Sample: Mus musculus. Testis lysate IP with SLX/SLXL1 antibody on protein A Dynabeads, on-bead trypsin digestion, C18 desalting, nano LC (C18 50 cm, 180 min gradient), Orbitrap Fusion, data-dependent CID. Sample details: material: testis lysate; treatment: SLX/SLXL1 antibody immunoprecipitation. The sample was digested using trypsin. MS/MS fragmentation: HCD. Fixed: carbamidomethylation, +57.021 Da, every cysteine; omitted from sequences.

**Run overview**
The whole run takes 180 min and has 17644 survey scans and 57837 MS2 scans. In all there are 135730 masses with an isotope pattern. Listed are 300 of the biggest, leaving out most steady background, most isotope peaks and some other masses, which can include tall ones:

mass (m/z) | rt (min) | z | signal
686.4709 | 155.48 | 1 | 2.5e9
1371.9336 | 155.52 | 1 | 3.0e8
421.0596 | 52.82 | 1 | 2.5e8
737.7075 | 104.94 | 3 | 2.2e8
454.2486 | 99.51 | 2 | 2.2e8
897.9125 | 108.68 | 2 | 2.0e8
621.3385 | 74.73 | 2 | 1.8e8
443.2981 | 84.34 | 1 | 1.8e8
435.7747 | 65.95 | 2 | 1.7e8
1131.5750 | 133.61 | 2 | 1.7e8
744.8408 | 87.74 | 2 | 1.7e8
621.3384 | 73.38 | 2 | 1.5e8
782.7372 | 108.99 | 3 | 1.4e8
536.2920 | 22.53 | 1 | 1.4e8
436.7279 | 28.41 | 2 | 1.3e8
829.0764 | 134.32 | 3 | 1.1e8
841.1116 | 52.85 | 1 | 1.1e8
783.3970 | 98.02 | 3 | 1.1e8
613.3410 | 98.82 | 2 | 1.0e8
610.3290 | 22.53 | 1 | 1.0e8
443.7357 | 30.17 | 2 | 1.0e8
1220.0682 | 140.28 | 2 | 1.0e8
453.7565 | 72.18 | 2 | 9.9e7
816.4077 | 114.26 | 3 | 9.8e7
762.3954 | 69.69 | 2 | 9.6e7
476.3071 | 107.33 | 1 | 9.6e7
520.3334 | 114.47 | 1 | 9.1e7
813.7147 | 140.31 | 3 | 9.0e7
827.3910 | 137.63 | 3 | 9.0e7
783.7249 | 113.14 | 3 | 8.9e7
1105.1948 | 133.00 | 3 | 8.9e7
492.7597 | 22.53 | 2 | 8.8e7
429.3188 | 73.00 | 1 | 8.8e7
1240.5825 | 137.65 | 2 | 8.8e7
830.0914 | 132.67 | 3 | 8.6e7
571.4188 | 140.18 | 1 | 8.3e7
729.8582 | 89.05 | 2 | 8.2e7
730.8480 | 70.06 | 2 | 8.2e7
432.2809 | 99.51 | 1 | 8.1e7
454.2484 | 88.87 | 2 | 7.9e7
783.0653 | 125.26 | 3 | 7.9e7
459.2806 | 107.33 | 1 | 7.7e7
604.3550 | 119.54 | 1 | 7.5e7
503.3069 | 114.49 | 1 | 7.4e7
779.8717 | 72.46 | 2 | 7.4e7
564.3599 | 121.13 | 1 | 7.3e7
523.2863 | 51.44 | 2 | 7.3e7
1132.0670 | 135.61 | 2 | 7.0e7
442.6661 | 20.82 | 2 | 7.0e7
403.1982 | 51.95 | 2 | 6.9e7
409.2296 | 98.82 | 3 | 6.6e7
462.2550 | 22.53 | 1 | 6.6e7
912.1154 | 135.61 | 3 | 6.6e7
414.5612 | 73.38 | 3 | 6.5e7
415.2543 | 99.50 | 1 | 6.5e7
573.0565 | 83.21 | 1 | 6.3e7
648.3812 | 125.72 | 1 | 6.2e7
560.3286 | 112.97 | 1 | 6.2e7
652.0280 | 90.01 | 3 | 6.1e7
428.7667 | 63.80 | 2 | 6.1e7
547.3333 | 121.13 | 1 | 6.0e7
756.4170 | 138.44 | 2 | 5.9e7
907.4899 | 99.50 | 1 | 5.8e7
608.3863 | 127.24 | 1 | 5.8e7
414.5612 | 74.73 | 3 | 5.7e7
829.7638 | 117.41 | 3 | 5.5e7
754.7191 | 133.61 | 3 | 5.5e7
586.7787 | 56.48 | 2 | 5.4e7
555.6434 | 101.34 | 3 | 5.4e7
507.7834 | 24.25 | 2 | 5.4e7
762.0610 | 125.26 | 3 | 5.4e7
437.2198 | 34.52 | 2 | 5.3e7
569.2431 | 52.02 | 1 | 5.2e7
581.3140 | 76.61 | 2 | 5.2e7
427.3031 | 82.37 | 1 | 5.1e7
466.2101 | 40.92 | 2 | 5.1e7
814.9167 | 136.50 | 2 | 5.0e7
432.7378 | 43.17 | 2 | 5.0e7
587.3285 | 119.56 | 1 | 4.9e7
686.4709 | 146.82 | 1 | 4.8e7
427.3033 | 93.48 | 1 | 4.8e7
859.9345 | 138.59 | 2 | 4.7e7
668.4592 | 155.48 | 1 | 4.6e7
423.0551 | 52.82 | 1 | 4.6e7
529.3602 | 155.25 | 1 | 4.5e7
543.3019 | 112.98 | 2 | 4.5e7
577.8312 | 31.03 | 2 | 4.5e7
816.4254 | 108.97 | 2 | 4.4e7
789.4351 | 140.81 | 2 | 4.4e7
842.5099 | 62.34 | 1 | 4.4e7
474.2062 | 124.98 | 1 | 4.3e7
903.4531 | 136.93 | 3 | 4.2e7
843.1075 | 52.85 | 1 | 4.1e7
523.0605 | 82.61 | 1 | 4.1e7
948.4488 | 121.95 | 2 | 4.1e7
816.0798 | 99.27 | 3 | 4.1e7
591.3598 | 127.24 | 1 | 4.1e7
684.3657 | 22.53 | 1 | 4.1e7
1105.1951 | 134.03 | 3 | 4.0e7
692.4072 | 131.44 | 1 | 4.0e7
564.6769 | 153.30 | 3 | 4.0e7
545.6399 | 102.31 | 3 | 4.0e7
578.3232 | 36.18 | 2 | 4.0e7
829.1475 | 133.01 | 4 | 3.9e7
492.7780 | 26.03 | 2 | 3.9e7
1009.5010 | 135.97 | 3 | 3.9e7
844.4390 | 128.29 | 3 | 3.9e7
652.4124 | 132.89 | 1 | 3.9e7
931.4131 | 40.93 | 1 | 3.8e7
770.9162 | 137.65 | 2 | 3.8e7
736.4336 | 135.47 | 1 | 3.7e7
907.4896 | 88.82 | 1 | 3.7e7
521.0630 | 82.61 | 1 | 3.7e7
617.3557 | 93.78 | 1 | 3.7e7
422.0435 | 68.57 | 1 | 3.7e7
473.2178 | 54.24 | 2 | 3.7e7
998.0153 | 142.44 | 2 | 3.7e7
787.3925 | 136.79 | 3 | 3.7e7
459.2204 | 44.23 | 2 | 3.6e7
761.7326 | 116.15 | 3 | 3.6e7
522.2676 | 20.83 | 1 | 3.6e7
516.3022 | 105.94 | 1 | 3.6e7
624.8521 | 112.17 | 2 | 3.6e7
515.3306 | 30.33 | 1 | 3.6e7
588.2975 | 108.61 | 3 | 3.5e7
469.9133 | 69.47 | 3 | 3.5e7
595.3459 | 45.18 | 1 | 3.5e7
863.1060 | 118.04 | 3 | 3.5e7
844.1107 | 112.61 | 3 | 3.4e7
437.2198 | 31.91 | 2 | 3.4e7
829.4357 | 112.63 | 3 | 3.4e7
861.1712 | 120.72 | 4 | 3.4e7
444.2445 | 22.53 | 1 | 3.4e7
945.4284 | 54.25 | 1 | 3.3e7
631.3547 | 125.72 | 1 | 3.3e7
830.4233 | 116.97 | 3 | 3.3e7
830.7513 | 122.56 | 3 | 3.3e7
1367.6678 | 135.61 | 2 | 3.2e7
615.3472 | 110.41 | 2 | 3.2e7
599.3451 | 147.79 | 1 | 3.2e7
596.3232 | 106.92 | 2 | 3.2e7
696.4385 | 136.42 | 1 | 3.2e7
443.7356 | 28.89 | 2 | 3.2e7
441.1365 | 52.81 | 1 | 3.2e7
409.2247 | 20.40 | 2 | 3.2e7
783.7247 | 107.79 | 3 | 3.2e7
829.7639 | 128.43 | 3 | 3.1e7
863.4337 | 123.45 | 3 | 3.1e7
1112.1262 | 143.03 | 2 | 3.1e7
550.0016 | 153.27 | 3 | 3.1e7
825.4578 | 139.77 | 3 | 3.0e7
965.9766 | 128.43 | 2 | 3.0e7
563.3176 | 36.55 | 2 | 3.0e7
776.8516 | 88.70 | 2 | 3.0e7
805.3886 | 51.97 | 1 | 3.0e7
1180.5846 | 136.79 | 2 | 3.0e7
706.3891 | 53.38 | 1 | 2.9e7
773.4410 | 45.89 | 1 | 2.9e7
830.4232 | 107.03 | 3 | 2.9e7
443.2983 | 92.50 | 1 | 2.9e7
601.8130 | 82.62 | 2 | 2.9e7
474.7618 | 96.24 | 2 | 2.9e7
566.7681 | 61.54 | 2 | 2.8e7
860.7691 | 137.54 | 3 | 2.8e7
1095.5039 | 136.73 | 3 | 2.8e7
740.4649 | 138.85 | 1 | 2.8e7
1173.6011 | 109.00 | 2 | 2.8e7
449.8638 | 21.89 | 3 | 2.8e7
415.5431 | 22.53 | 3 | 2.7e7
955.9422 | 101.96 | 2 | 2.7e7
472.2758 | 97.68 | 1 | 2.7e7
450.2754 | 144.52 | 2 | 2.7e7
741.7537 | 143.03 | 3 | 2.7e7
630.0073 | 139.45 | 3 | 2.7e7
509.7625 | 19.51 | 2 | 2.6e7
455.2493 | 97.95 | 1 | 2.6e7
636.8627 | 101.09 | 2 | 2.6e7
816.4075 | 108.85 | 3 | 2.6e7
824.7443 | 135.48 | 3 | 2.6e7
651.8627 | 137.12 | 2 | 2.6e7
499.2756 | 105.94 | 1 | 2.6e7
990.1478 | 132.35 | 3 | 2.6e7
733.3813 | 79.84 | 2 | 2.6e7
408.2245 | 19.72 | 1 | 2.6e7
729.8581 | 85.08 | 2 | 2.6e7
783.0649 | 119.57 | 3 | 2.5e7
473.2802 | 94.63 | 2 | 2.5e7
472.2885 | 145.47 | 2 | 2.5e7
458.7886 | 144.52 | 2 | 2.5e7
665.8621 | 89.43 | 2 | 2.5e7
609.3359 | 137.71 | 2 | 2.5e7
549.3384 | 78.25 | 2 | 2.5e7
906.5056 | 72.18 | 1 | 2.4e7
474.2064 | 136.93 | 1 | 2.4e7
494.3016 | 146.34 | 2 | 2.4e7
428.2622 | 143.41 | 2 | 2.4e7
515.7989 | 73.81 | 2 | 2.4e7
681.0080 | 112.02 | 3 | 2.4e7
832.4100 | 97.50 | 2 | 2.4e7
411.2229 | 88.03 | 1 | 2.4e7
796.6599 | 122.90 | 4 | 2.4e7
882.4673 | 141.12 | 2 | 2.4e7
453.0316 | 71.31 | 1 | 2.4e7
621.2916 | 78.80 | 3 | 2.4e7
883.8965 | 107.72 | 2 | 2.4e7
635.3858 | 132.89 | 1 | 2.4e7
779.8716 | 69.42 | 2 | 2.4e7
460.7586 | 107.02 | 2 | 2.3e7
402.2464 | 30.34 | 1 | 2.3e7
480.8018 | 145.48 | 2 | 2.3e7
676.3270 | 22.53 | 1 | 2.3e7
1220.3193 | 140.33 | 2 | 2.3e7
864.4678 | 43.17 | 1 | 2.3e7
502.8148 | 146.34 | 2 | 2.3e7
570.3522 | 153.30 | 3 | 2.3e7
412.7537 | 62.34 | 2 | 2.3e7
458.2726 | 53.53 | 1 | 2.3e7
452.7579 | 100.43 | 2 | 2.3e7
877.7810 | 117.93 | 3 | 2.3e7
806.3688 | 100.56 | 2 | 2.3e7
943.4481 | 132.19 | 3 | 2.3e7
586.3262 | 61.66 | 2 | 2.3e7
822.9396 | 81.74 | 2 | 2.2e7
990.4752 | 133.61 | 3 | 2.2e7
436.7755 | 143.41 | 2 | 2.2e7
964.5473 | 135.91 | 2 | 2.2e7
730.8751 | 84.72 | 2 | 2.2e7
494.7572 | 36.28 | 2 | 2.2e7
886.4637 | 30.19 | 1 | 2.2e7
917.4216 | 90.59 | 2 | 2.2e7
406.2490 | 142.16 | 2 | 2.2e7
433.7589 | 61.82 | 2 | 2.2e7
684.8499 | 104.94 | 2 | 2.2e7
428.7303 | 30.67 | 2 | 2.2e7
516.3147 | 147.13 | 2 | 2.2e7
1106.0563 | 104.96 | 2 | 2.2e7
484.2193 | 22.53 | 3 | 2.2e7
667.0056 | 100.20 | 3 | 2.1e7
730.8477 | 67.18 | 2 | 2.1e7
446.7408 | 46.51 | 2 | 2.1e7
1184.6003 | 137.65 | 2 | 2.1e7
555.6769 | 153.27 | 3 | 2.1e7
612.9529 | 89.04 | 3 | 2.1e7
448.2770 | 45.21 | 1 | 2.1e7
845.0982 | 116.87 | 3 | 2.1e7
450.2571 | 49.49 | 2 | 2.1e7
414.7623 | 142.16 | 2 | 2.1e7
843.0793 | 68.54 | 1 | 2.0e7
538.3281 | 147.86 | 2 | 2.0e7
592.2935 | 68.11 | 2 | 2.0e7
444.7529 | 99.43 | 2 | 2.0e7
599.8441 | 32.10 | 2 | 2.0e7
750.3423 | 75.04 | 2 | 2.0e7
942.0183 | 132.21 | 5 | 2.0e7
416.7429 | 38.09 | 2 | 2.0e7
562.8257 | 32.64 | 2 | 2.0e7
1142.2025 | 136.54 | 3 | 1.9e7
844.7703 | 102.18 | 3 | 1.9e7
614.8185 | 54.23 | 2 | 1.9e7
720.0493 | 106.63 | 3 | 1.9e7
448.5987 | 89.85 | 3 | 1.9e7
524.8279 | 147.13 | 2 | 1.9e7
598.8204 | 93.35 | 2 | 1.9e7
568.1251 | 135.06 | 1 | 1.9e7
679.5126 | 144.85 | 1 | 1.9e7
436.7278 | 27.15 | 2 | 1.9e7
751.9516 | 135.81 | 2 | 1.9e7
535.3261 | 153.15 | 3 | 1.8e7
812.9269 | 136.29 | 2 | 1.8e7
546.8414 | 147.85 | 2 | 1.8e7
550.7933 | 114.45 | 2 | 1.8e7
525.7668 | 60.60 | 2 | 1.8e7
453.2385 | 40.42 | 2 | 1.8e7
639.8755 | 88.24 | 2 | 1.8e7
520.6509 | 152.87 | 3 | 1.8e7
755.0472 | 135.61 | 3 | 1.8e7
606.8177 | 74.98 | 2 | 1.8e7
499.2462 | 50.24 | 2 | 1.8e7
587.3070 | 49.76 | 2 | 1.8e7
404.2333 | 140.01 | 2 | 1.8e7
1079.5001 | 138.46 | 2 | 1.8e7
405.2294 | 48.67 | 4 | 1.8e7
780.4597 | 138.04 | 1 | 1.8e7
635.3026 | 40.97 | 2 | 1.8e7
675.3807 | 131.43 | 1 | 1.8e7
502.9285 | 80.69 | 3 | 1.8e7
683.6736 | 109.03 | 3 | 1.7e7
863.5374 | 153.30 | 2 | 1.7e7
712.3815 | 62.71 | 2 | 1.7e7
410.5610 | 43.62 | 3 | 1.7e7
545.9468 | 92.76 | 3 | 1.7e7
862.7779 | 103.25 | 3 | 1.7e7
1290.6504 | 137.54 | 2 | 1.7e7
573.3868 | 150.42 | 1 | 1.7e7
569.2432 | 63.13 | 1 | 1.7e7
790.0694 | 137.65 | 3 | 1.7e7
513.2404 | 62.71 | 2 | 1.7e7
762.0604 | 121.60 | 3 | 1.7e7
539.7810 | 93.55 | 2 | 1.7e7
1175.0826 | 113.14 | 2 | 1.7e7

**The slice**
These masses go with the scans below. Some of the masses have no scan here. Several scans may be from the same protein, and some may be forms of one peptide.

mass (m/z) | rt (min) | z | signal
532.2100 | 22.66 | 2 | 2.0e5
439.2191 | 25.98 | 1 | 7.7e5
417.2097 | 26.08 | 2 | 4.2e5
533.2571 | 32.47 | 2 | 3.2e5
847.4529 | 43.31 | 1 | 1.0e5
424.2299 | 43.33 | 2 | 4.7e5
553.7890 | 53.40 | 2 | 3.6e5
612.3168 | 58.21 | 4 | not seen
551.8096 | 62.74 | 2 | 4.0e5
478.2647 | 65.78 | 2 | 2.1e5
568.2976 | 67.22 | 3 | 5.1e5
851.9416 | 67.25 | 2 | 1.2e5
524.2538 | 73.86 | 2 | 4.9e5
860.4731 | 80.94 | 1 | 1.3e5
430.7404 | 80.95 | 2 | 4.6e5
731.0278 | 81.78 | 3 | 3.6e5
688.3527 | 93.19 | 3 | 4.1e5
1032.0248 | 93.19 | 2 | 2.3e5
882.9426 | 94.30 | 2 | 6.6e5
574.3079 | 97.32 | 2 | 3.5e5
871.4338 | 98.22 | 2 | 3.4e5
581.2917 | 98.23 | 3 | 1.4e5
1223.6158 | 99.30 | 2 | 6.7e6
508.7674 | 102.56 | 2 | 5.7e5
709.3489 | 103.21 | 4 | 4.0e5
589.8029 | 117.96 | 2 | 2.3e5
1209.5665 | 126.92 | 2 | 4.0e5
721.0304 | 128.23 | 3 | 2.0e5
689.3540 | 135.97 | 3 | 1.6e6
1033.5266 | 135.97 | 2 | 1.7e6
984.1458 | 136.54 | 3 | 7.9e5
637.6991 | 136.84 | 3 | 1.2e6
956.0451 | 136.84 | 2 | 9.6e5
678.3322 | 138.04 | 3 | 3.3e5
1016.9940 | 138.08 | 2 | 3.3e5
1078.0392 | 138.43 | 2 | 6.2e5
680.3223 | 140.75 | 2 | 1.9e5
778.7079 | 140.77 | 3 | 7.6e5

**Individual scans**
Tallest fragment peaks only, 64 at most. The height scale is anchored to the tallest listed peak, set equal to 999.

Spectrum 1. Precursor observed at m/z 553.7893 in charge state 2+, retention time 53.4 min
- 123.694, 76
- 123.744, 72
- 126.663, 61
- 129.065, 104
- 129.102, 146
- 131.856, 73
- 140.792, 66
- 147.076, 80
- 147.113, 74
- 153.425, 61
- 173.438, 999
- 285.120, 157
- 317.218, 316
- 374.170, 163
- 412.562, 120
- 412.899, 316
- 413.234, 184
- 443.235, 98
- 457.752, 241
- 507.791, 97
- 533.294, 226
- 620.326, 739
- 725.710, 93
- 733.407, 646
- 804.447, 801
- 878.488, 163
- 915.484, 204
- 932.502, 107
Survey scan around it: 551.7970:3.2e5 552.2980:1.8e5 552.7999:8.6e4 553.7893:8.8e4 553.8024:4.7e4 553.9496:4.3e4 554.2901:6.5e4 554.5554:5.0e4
Matches:
1. SSQALSTDGLK (firm, 99%)
Source protein: Kinesin-like protein KIF27 (Kif27, Q7M6Z4)
Annotated peaks: 147.11 y1, 317.22 y3, 533.29 y5, 620.33 y6, 733.41 y7, 804.45 y8, 932.50 y9, 374.17 b4, 129.10 y1-H2O, 915.48 y9-NH3, 457.75 y9-H2O++, 285.12 b3-H2O, 147.08 a2

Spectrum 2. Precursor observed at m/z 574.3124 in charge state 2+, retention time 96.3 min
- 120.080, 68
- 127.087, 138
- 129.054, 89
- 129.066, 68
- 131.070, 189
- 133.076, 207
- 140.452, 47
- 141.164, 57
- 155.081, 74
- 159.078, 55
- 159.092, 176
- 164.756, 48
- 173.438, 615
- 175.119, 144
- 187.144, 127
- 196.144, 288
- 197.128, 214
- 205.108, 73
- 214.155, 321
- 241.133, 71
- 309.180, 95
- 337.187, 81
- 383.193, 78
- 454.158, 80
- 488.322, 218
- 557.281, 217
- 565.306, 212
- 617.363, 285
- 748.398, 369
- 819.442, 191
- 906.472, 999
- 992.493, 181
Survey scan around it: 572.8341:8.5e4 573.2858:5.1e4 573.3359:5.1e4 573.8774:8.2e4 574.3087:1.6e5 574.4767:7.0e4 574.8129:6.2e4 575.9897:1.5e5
Matches:
1. QISAMELSLR (firm, 99%)
Source protein: Kinesin-like protein KIF27 (Kif27, Q7M6Z4)
Annotated peaks: 175.12 y1, 488.32 y4, 617.36 y5, 309.18 y5++, 748.40 y6, 819.44 y7, 906.47 y8, 383.19 b4-NH3, 214.16 a2, 565.31 parent-H2O++, 159.08 internal SA

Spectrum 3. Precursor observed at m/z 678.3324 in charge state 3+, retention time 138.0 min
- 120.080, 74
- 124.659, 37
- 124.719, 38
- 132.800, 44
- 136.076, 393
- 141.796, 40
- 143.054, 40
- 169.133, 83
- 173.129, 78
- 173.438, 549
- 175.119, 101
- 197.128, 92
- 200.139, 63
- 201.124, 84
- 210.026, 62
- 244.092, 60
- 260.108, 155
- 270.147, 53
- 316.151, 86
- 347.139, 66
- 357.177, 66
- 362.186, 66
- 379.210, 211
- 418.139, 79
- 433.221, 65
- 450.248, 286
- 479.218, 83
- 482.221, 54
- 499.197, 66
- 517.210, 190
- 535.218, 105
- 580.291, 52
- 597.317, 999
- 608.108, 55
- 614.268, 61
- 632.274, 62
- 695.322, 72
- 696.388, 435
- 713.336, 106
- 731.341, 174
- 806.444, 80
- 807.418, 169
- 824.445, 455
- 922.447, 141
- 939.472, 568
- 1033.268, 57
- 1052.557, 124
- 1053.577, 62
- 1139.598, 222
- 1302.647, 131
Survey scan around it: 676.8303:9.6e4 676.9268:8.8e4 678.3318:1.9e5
Matches:
1. VCSSTPVYSLDQVFAGFR (firm, 99%)
Source protein: Kinesin-like protein KIF27 (Kif27, Q7M6Z4)
Annotated peaks: 175.12 y1, 379.21 y3, 450.25 y4, 597.32 y5, 696.39 y6, 824.45 y7, 939.47 y8, 1052.56 y9, 1139.60 y10, 1302.65 y11, 260.11 b2, 347.14 b3, 535.22 b5, 632.27 b6, 731.34 b7, 362.19 y3-NH3, 433.22 y4-NH3, 580.29 y5-NH3, 807.42 y7-NH3, 922.45 y8-NH3, 517.21 b5-H2O, 614.27 b6-H2O, 713.34 b7-H2O, 169.13 internal PV-CO, 173.13 internal SL-CO, 197.13 internal PV, 201.12 internal SL, 244.09 internal DQ, 316.15 internal SLD, 357.18 internal LDQ, 479.22 internal YSLD, 120.08 imm F, 136.08 imm Y

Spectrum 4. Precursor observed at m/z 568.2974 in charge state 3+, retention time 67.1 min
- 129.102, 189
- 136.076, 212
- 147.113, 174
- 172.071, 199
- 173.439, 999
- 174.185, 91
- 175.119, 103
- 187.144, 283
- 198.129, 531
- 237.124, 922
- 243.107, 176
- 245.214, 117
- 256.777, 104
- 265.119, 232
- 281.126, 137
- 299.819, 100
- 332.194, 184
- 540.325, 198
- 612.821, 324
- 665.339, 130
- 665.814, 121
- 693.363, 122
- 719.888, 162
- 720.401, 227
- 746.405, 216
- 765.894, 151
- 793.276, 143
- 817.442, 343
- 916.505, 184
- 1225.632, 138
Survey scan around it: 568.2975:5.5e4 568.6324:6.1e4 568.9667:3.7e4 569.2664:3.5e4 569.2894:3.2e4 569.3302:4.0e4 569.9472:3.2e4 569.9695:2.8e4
Matches:
1. TYTIGGGHVASVVEGQK (good, 90%)
Source protein: Kinesin-like protein KIF27 (Kif27, Q7M6Z4)
Annotated peaks: 147.11 y1, 332.19 y3, 746.41 y7, 817.44 y8, 916.51 y9, 612.82 y13++, 719.89 y15++, 265.12 b2, 129.10 y1-H2O, 237.12 a2, 172.07 internal GGG, 136.08 imm Y

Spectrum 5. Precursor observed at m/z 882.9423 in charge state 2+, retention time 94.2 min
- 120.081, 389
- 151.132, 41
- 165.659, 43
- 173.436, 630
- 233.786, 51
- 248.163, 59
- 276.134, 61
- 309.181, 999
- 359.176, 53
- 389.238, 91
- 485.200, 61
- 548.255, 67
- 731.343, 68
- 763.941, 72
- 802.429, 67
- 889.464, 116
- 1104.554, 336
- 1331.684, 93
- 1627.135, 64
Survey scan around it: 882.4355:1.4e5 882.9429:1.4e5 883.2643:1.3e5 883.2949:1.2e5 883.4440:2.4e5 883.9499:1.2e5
Matches:
1. ASFQNLSQSEANVLEK (good, 90%)
Source protein: Kinesin-like protein KIF27 (Kif27, Q7M6Z4)
Annotated peaks: 389.24 y3, 802.43 y7, 889.46 y8, 1104.55 y10, 1331.68 y12, 548.26 b5, 731.34 b7-NH3, 120.08 imm F

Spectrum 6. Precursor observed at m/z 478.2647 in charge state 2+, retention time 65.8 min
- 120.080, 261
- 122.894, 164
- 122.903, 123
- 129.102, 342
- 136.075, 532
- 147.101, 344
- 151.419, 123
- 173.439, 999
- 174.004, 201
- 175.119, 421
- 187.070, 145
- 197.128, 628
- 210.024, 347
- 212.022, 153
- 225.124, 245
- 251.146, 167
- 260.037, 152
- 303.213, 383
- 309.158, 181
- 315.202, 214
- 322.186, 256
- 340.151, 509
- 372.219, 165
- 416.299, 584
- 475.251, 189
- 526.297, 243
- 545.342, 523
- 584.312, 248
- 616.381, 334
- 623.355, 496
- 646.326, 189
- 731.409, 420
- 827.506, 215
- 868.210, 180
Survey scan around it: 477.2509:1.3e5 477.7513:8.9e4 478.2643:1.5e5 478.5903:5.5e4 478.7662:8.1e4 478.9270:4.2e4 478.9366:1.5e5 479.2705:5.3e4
Matches:
1. (pyro)-QLDAEIKR (firm, 99%)
Source protein: Kinesin-like protein KIF27 (Kif27, Q7M6Z4)
Annotated peaks: 175.12 y1, 303.21 y2, 416.30 y3, 545.34 y4, 616.38 y5, 731.41 y6, 225.12 b2, 340.15 b3, 197.13 a2

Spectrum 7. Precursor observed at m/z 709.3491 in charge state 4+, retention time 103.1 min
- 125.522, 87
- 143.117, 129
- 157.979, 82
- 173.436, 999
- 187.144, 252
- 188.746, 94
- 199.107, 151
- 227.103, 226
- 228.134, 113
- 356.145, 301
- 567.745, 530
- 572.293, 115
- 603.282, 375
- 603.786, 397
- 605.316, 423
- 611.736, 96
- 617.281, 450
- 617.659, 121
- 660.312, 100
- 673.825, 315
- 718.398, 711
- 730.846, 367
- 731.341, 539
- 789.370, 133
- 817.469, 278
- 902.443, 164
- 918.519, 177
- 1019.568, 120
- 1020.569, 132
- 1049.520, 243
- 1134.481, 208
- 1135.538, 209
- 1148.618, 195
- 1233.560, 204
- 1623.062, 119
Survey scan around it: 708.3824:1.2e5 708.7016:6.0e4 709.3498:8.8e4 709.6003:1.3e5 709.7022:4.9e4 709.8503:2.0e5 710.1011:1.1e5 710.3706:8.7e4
Matches:
1. TLTEHHDAGDGVLNPEETTVLSEELK (good, 90%)
Source protein: Kinesin-like protein KIF27 (Kif27, Q7M6Z4)
Annotated peaks: 605.32 y5, 718.40 y6, 817.47 y7, 918.52 y8, 1019.57 y9, 1148.62 y10, 1134.48 b11, 567.75 b11++, 1233.56 b12, 617.28 b12++, 673.83 b13++, 730.85 b14++, 1049.52 y20-H2O++, 187.14 a2, 199.11 internal PE-CO, 227.10 internal PE, 228.13 internal LN, 356.15 internal PEE, 1020.57 y9 M+1

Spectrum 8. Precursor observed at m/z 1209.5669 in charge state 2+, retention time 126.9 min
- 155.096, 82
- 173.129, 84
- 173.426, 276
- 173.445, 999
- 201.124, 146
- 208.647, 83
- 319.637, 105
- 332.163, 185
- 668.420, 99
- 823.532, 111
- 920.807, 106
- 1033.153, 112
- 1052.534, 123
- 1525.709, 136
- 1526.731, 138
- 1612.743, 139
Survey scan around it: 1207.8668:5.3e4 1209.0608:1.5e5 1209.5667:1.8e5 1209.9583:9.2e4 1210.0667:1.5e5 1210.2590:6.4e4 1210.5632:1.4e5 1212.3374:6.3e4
Matches:
1. TVMITCVSPSSSDFDESLNSLK via the M+1 peak (tentative, 60%)
Source protein: Kinesin-like protein KIF27 (Kif27, Q7M6Z4), if the peptide is right
Annotated peaks: 1052.53 y9, 1525.71 y14, 1612.74 y15, 201.12 b2, 332.16 b3, 173.13 a2

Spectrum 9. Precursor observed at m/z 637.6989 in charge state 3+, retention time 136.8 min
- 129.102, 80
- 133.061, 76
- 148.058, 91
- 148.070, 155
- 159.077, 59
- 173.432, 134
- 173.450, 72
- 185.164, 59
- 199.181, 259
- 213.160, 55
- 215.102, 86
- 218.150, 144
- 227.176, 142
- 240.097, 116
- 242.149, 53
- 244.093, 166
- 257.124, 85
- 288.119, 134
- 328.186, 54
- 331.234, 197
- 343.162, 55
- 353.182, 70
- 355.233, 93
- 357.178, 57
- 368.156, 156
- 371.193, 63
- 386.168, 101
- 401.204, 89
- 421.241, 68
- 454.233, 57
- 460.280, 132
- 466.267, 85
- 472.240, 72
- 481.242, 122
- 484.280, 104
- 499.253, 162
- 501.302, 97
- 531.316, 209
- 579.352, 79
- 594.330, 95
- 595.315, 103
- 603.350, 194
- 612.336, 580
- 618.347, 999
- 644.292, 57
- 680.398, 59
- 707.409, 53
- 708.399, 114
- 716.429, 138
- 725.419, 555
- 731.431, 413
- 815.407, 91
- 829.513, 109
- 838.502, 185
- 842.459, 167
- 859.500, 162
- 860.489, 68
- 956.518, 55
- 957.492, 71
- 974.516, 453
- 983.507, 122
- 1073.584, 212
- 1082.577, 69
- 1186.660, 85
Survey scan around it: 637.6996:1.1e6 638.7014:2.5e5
Matches:
1. IIEQQLLVDQLSAELAK (firm, 99%)
Source protein: Kinesin-like protein KIF27 (Kif27, Q7M6Z4)
Annotated peaks: 218.15 y2, 331.23 y3, 460.28 y4, 531.32 y5, 618.35 y6, 731.43 y7, 859.50 y8, 974.52 y9, 1073.58 y10, 1186.66 y11, 227.18 b2, 484.28 b4, 612.34 b5, 725.42 b6, 838.50 b7, 129.10 y1-H2O, 842.46 y8-NH3, 421.24 y8-H2O++, 956.52 y9-H2O, 957.49 y9-NH3, 466.27 b4-H2O, 594.33 b5-H2O, 595.32 b5-NH3, 707.41 b6-H2O, 708.40 b6-NH3, 199.18 a2, 159.08 internal SA, 185.16 internal LV-CO, 213.16 internal LV, 215.10 internal VD, 242.15 internal QL, 244.09 internal DQ, 257.12 internal QQ, 288.12 internal SAE, 328.19 internal LVD, 343.16 internal VDQ, 353.18 internal IEQ-H2O, 355.23 internal QLL, 357.18 internal DQL, 368.16 internal EQQ-H2O, 371.19 internal IEQ, 386.17 internal EQQ, 401.20 internal LSAE, 499.25 internal IEQQ

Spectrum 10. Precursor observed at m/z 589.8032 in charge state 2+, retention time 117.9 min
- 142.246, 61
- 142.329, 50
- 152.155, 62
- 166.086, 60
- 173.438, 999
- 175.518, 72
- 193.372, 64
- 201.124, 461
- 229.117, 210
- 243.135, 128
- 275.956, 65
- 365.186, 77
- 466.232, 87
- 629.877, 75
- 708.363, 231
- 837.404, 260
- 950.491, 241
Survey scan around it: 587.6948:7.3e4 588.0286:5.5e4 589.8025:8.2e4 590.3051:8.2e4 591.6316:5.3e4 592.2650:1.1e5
Matches:
1. DLLELETSMK (firm, 99%)
Source protein: Kinesin-like protein KIF27 (Kif27, Q7M6Z4)
Annotated peaks: 365.19 y3, 466.23 y4, 708.36 y6, 837.40 y7, 950.49 y8, 229.12 b2, 201.12 a2, 243.14 internal LE

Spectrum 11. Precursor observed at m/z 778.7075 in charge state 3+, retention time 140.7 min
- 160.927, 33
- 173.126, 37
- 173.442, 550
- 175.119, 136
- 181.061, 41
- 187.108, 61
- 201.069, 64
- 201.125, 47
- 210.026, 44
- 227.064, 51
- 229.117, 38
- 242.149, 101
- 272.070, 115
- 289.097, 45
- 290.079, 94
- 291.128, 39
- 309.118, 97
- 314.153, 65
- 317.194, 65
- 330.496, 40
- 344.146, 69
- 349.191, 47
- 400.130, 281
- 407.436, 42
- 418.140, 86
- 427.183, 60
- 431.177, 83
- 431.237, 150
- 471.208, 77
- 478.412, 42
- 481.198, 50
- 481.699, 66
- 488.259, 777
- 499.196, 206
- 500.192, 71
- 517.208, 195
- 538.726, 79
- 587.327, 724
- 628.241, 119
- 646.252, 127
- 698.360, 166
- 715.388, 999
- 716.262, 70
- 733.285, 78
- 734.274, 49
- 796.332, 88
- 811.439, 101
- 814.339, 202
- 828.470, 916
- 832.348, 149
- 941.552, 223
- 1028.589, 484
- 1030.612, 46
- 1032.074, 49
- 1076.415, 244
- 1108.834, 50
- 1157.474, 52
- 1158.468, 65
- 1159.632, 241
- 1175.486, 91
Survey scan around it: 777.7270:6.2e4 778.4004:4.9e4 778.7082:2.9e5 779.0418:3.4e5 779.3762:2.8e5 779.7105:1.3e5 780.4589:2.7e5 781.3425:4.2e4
Matches:
1. ECQVESVEDVMSLLQVGNAAR (firm, 99%)
Source protein: Kinesin-like protein KIF27 (Kif27, Q7M6Z4)
Annotated peaks: 175.12 y1, 317.19 y3, 431.24 y4, 488.26 y5, 587.33 y6, 715.39 y7, 828.47 y8, 941.55 y9, 1028.59 y10, 1159.63 y11, 290.08 b2, 418.14 b3, 517.21 b4, 646.25 b5, 733.29 b6, 832.35 b7, 1076.42 b9, 1175.49 b10, 698.36 y7-NH3, 811.44 y8-NH3, 272.07 b2-H2O, 400.13 b3-H2O, 499.20 b4-H2O, 628.24 b5-H2O, 716.26 b6-NH3, 814.34 b7-H2O, 1157.47 b10-H2O, 1158.47 b10-NH3, 187.11 internal SV, 201.13 internal SL, 229.12 internal VE, 242.15 internal LQ, 289.10 internal CQ, 344.15 internal VED, 431.18 internal SVED

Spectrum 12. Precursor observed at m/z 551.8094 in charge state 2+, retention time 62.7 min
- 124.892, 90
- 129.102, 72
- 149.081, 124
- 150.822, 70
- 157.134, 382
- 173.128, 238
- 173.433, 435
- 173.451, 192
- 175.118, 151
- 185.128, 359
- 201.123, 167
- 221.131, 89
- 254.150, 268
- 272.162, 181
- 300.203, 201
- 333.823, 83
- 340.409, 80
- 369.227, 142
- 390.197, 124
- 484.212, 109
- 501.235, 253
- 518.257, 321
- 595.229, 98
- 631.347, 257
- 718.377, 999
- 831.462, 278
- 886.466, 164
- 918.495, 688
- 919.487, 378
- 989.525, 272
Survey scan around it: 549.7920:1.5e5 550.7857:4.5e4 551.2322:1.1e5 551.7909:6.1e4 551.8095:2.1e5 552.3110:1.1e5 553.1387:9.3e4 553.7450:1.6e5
Matches:
1. LASLSIQNEK (firm, 99%)
Source protein: Kinesin-like protein KIF27 (Kif27, Q7M6Z4)
Annotated peaks: 390.20 y3, 518.26 y4, 631.35 y5, 718.38 y6, 831.46 y7, 918.50 y8, 989.53 y9, 185.13 b2, 272.16 b3, 129.10 y1-H2O, 501.24 y4-NH3, 254.15 b3-H2O, 157.13 a2, 173.13 internal SL-CO, 201.12 internal SL

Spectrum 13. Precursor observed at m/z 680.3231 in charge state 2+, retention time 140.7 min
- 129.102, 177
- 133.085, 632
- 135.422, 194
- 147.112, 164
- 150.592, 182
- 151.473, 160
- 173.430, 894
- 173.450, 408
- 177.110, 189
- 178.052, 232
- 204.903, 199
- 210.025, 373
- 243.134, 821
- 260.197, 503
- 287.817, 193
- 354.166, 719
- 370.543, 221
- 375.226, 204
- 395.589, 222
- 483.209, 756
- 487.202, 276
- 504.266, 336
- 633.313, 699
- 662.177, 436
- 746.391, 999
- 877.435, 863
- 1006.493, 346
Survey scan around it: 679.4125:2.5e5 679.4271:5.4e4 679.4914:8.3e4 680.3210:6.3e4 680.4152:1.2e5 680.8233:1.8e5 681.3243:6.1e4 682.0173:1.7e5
Matches:
1. (pyro)-QELEMLEEDLK (firm, 99%)
Source protein: Kinesin-like protein KIF27 (Kif27, Q7M6Z4)
Annotated peaks: 147.11 y1, 260.20 y2, 375.23 y3, 504.27 y4, 633.31 y5, 746.39 y6, 877.44 y7, 1006.49 y8, 354.17 b3, 483.21 b4, 129.10 y1-H2O, 243.13 internal EL, 487.20 internal LEED

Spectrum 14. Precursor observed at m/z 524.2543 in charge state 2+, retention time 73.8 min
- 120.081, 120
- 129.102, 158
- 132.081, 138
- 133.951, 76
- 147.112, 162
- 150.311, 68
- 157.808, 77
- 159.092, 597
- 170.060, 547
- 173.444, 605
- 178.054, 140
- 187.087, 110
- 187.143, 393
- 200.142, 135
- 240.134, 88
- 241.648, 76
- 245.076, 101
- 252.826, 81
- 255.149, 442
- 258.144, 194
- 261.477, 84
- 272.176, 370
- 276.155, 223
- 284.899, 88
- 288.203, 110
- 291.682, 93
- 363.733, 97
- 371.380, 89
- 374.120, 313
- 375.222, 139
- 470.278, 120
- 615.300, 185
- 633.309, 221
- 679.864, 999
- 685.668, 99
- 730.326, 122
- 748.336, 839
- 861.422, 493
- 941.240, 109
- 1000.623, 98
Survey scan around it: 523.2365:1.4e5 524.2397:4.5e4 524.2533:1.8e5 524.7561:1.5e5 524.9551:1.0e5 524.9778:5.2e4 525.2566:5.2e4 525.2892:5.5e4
Matches:
1. WLDEEVEK (firm, 99%)
Source protein: Kinesin-like protein KIF27 (Kif27, Q7M6Z4)
Annotated peaks: 147.11 y1, 276.16 y2, 375.22 y3, 633.31 y5, 748.34 y6, 861.42 y7, 129.10 y1-H2O, 258.14 y2-H2O, 615.30 y5-H2O, 730.33 y6-H2O, 272.18 a2, 374.12 internal DEE, 159.09 imm W

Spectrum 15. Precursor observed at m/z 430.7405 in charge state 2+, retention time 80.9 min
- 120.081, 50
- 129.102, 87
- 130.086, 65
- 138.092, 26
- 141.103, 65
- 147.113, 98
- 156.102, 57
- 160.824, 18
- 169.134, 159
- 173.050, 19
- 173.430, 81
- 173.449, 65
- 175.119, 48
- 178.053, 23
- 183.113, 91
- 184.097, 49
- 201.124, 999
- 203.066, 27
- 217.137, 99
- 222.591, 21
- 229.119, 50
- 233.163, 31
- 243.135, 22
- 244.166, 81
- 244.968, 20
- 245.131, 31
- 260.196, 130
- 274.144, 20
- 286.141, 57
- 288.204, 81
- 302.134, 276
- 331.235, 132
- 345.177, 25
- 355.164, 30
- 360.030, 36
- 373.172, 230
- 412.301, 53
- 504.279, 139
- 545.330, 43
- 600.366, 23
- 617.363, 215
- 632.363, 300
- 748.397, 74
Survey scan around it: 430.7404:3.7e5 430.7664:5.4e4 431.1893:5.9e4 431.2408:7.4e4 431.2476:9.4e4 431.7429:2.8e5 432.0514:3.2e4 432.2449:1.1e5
Matches:
1. DLSDVALK (good, 95%)
Source protein: Kinesin-like protein KIF27 (Kif27, Q7M6Z4)
Annotated peaks: 147.11 y1, 260.20 y2, 331.24 y3, 545.33 y5, 632.36 y6, 229.12 b2, 129.10 y1-H2O, 130.09 y1-NH3, 201.12 a2, 203.07 internal SD, 286.14 internal DVA, 302.13 internal SDV, 373.17 internal SDVA

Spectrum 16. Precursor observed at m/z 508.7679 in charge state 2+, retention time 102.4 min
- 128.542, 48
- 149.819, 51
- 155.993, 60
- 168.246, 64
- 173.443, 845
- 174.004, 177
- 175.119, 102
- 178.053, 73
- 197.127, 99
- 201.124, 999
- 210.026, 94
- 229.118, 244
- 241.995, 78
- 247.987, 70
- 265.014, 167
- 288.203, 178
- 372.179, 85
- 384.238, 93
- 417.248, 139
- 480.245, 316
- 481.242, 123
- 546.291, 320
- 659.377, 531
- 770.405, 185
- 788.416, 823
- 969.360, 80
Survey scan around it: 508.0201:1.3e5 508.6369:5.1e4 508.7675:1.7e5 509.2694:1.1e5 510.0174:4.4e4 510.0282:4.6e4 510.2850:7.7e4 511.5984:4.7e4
Matches:
1. DLELEELR (firm, 99%)
Source protein: Kinesin-like protein KIF27 (Kif27, Q7M6Z4)
Annotated peaks: 175.12 y1, 288.20 y2, 417.25 y3, 546.29 y4, 659.38 y5, 788.42 y6, 229.12 b2, 770.41 y6-H2O, 201.12 a2, 372.18 internal ELE

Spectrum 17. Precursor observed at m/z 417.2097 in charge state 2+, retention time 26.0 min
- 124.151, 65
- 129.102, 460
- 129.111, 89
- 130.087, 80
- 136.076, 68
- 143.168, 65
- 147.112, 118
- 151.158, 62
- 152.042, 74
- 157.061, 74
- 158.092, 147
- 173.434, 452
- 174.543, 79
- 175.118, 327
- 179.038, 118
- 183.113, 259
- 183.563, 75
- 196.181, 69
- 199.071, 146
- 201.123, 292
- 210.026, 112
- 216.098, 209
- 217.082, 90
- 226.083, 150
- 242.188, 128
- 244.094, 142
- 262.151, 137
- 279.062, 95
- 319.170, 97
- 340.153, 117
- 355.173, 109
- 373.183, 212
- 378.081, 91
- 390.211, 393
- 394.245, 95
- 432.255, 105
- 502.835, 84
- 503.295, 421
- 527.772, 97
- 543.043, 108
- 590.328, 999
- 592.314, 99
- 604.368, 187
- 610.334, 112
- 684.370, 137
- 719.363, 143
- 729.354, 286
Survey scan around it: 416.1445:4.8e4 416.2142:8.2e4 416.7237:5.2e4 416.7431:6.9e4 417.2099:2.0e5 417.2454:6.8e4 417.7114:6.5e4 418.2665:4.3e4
Matches:
1. NESIQSR (firm, 99%)
Source protein: Kinesin-like protein KIF27 (Kif27, Q7M6Z4)
Annotated peaks: 175.12 y1, 262.15 y2, 390.21 y3, 503.30 y4, 590.33 y5, 719.36 y6, 244.09 b2, 158.09 y1-NH3, 373.18 y3-NH3, 226.08 b2-H2O, 216.10 a2, 183.11 internal SI-H2O, 199.07 internal ES-H2O, 201.12 internal SI, 217.08 internal ES

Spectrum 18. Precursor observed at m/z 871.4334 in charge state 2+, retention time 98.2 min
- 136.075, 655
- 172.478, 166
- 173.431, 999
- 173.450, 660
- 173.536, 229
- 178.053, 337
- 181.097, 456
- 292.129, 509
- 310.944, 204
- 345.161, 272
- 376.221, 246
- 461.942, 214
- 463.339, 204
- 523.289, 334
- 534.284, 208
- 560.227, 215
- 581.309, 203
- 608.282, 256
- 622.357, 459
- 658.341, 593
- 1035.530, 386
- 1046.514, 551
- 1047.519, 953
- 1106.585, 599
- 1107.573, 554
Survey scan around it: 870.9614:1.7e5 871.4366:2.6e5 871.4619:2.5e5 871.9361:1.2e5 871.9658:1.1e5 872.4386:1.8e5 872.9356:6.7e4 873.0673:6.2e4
Matches:
1. YQCALAADQVVFTQK (good, 90%)
Source protein: Kinesin-like protein KIF27 (Kif27, Q7M6Z4)
Annotated peaks: 376.22 y3, 523.29 y4, 622.36 y5, 1106.59 y10, 292.13 b2, 345.16 internal CAL, 136.08 imm Y

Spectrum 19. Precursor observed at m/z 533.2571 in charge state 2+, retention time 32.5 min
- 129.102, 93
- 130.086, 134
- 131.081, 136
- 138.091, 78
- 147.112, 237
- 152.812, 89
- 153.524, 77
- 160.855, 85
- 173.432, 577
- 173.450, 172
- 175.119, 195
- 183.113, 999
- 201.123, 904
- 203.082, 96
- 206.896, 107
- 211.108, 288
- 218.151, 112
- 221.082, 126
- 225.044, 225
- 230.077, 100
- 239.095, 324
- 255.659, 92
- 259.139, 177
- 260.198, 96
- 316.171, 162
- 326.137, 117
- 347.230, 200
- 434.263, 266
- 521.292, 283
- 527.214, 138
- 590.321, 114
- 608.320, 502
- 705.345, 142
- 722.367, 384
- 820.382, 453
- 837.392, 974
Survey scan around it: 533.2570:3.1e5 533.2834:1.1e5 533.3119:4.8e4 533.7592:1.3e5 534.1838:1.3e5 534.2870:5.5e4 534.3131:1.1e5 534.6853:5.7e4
Matches:
1. EVDNSSSSLK (firm, 99%)
Source protein: Kinesin-like protein KIF27 (Kif27, Q7M6Z4)
Annotated peaks: 147.11 y1, 260.20 y2, 347.23 y3, 434.26 y4, 521.29 y5, 608.32 y6, 722.37 y7, 837.39 y8, 129.10 y1-H2O, 130.09 y1-NH3, 590.32 y6-H2O, 705.35 y7-NH3, 820.38 y8-NH3, 211.11 b2-H2O, 326.14 b3-H2O, 527.21 b5-H2O, 201.12 a2, 230.08 internal DN

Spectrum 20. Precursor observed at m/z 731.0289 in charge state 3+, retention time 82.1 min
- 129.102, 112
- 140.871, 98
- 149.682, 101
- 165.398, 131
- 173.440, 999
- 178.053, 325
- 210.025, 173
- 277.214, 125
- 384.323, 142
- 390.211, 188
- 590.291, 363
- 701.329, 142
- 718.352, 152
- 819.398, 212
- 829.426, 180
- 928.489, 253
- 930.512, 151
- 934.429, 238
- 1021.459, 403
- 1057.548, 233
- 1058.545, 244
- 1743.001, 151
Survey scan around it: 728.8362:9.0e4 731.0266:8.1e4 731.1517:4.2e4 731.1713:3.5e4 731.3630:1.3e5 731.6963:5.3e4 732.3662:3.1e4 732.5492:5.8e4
Matches:
1. KPGSVCSLVELSDTQAESQR (good, 90%)
Source protein: Kinesin-like protein KIF27 (Kif27, Q7M6Z4)
Annotated peaks: 390.21 y3, 590.29 y5, 718.35 y6, 819.40 y7, 934.43 y8, 1021.46 y9, 829.43 b8, 928.49 b9, 1057.55 b10, 701.33 y6-NH3, 1058.55 b10 M+1

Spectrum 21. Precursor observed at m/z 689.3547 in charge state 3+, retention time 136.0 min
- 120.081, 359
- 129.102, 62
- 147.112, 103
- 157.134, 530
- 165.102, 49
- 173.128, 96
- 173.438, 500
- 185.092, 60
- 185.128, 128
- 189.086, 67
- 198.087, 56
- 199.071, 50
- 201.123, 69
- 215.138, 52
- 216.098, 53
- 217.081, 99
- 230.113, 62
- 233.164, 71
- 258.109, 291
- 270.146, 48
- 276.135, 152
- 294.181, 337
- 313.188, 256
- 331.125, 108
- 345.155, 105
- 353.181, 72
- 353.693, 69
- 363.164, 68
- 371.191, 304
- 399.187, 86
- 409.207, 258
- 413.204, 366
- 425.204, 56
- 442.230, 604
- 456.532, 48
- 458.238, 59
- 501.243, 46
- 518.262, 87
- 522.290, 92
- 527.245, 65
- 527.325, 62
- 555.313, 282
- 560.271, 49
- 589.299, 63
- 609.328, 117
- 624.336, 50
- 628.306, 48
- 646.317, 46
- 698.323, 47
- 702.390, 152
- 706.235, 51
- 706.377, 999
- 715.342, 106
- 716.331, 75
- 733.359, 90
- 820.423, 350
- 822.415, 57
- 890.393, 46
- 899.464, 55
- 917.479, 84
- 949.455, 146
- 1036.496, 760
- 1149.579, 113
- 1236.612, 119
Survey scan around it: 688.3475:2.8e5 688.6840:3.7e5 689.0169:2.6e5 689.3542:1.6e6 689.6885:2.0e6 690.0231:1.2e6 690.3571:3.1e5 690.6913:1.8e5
Matches:
1. AIQEIFQSISENPSIDFK (firm, 99%)
Source protein: Kinesin-like protein KIF27 (Kif27, Q7M6Z4)
Annotated peaks: 147.11 y1, 294.18 y2, 409.21 y3, 522.29 y4, 609.33 y5, 706.38 y6, 353.69 y6++, 820.42 y7, 949.46 y8, 1036.50 y9, 1149.58 y10, 1236.61 y11, 185.13 b2, 313.19 b3, 442.23 b4, 555.31 b5, 702.39 b6, 917.48 b8, 129.10 y1-H2O, 425.20 b4-NH3, 899.46 b8-H2O, 157.13 a2, 173.13 internal SI-CO, 185.09 internal PS, 189.09 internal SE-CO, 198.09 internal QS-H2O, 199.07 internal SE-H2O, 201.12 internal SI, 216.10 internal QS, 217.08 internal SE, 230.11 internal QE-CO, 258.11 internal QE, 276.14 internal FQ, 331.13 internal SEN, 345.16 internal FQS-H2O, 353.18 internal IQE-H2O, 363.16 internal FQS, 371.19 internal IQE, 413.20 internal PSID, 518.26 internal QEIF, 560.27 internal PSIDF, 120.08 imm F

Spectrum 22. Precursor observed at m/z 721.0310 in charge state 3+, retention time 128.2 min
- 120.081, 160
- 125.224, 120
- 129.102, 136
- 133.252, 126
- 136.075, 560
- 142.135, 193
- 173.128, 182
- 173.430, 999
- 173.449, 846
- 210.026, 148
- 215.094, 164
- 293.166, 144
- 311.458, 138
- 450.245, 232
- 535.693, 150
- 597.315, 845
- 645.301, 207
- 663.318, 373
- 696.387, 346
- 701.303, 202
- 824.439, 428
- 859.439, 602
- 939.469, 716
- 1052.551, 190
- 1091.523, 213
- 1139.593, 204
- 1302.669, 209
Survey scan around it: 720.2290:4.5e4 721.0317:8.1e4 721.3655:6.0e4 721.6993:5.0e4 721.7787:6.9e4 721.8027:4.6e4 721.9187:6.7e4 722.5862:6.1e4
Against scan 3, the neutral mass is about 128.10 Da heavier. The peaks in common include scan 3's y4, y5, y6, y7, y8, y9, y10 and y11. Moved by the same mass: scan 3's b5 to 663.32 (b6 here), b7 to 859.44 (b8 here).
Matches:
1. KVCSSTPVYSLDQVFAGFR (firm, 99%)
Source protein: Kinesin-like protein KIF27 (Kif27, Q7M6Z4)
Annotated peaks: 450.25 y4, 597.32 y5, 696.39 y6, 824.44 y7, 939.47 y8, 1052.55 y9, 1139.59 y10, 1302.67 y11, 663.32 b6, 859.44 b8, 645.30 b6-H2O, 1091.52 b10-H2O, 120.08 imm F, 136.08 imm Y

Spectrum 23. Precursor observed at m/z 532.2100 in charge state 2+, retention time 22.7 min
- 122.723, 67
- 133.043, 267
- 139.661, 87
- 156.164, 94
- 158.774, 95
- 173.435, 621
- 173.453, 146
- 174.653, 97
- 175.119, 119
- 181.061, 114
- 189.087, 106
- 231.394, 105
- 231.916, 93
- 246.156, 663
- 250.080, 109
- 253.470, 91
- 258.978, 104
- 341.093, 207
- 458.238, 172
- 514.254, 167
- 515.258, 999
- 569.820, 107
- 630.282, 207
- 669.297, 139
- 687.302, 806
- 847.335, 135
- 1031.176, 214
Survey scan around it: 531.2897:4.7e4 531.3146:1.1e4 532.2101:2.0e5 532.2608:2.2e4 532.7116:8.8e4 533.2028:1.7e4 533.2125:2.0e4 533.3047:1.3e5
Matches:
1. ESCGDGPDAR (firm, 99%)
Source protein: Kinesin-like protein KIF27 (Kif27, Q7M6Z4)
Annotated peaks: 175.12 y1, 246.16 y2, 458.24 y4, 515.26 y5, 630.28 y6, 687.30 y7, 847.34 y8, 669.30 y7-H2O, 189.09 a2, 133.04 imm C(cam)

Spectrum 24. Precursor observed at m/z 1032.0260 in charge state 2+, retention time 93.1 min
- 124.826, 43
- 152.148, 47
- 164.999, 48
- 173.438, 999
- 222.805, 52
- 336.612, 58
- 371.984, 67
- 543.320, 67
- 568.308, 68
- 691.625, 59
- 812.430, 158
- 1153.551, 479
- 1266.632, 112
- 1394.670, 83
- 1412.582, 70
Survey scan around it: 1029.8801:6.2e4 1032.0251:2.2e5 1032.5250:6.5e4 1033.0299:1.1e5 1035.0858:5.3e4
Matches:
1. TQPLTQQIPEDGPDSLPAR (good, 90%)
Source protein: Kinesin-like protein KIF27 (Kif27, Q7M6Z4)
Annotated peaks: 543.32 y5, 812.43 y8, 1153.55 y11, 1266.63 y12, 1394.67 y13, 568.31 internal PLTQQ

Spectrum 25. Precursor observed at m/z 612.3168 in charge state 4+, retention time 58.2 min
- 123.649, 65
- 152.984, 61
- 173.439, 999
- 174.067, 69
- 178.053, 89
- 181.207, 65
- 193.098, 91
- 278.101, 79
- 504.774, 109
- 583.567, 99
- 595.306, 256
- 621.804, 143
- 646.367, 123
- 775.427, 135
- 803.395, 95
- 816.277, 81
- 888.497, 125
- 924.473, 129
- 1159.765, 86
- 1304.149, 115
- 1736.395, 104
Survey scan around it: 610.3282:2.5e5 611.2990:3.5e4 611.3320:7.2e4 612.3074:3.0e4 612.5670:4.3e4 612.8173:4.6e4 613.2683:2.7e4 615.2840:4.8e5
Matches:
1. TEARPFTHSQSPVPHQFQPVR (tentative, 60%)
Source protein: Kinesin-like protein KIF27 (Kif27, Q7M6Z4), if the peptide is right
Annotated peaks: 646.37 y5, 504.77 y8++, 803.40 b7, 621.80 b11++

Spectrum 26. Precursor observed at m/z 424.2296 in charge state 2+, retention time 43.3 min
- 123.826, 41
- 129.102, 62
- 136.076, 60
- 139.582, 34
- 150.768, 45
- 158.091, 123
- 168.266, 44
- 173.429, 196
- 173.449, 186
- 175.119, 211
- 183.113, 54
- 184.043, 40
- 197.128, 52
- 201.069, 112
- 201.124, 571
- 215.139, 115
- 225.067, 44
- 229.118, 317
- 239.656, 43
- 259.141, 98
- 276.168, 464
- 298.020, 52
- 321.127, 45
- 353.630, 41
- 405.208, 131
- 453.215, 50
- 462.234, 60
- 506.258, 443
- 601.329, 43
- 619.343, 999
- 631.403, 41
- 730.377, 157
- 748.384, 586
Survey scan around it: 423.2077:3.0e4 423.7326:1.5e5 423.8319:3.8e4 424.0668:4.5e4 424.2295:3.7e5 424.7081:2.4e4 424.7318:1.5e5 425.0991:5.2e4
Matches:
1. VELTETR (firm, 99%)
Source protein: Kinesin-like protein KIF27 (Kif27, Q7M6Z4)
Annotated peaks: 175.12 y1, 276.17 y2, 405.21 y3, 506.26 y4, 619.34 y5, 748.38 y6, 229.12 b2, 158.09 y1-NH3, 259.14 y2-NH3, 601.33 y5-H2O, 730.38 y6-H2O, 201.12 a2, 197.13 internal LT-H2O, 215.14 internal LT

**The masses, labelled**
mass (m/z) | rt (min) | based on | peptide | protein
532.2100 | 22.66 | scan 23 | ESCGDGPDAR | Kif27
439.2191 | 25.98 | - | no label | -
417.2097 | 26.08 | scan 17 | NESIQSR | Kif27
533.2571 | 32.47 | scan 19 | EVDNSSSSLK | Kif27
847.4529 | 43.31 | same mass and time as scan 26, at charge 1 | VELTETR | Kif27
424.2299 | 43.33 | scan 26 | VELTETR | Kif27
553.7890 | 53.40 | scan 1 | SSQALSTDGLK | Kif27
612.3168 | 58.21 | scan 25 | TEARPFTHSQSPVPHQFQPVR (uncertain) | Kif27, if the peptide is right
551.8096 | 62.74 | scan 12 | LASLSIQNEK | Kif27
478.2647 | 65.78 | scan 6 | (pyro)-QLDAEIKR | Kif27
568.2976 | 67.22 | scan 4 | TYTIGGGHVASVVEGQK | Kif27
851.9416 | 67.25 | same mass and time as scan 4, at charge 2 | TYTIGGGHVASVVEGQK | Kif27
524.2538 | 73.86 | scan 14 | WLDEEVEK | Kif27
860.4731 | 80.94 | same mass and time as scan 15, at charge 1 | DLSDVALK | Kif27
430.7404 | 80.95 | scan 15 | DLSDVALK | Kif27
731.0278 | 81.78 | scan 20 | KPGSVCSLVELSDTQAESQR | Kif27
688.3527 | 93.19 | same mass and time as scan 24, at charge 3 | TQPLTQQIPEDGPDSLPAR | Kif27
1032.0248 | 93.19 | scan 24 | TQPLTQQIPEDGPDSLPAR | Kif27
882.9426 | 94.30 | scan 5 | ASFQNLSQSEANVLEK | Kif27
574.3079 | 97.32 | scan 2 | QISAMELSLR | Kif27
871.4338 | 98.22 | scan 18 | YQCALAADQVVFTQK | Kif27
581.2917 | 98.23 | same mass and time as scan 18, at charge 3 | YQCALAADQVVFTQK | Kif27
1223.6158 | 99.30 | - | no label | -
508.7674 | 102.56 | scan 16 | DLELEELR | Kif27
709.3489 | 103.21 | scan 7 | TLTEHHDAGDGVLNPEETTVLSEELK | Kif27
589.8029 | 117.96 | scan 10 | DLLELETSMK | Kif27
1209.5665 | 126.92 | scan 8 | TVMITCVSPSSSDFDESLNSLK via the M+1 peak (uncertain) | Kif27, if the peptide is right
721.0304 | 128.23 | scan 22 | KVCSSTPVYSLDQVFAGFR | Kif27
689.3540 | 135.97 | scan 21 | AIQEIFQSISENPSIDFK | Kif27
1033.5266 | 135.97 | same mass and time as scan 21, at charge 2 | AIQEIFQSISENPSIDFK | Kif27
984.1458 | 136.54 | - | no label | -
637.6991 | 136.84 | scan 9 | IIEQQLLVDQLSAELAK | Kif27
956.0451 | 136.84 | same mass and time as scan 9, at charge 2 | IIEQQLLVDQLSAELAK | Kif27
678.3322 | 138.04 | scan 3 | VCSSTPVYSLDQVFAGFR | Kif27
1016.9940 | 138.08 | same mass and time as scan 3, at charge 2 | VCSSTPVYSLDQVFAGFR | Kif27
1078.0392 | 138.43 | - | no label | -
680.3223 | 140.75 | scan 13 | (pyro)-QELEMLEEDLK | Kif27
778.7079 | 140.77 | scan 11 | ECQVESVEDVMSLLQVGNAAR | Kif27

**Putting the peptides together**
- Scans 1, 2, 3, 4, 5, 6, 7, 9, 10, 11, 12, 13, 14, 15, 16, 17, 18, 19, 20, 21, 22, 23, 24 and 26: 24 peptides of Kinesin-like protein KIF27 (Kif27, Q7M6Z4). These scans cover residues 91-107, 113-130, 145-154, 173-193, 485-507, 538-554, 565-574, 603-621, 669-688, 773-779, 789-796, 827-836, 868-875, 927-934, 940-950, 976-986, 1073-1079, 1085-1100, 1237-1262, 1278-1306 and 1363-1372 of its 1394 residues. Scans 8 and 25 may belong here too.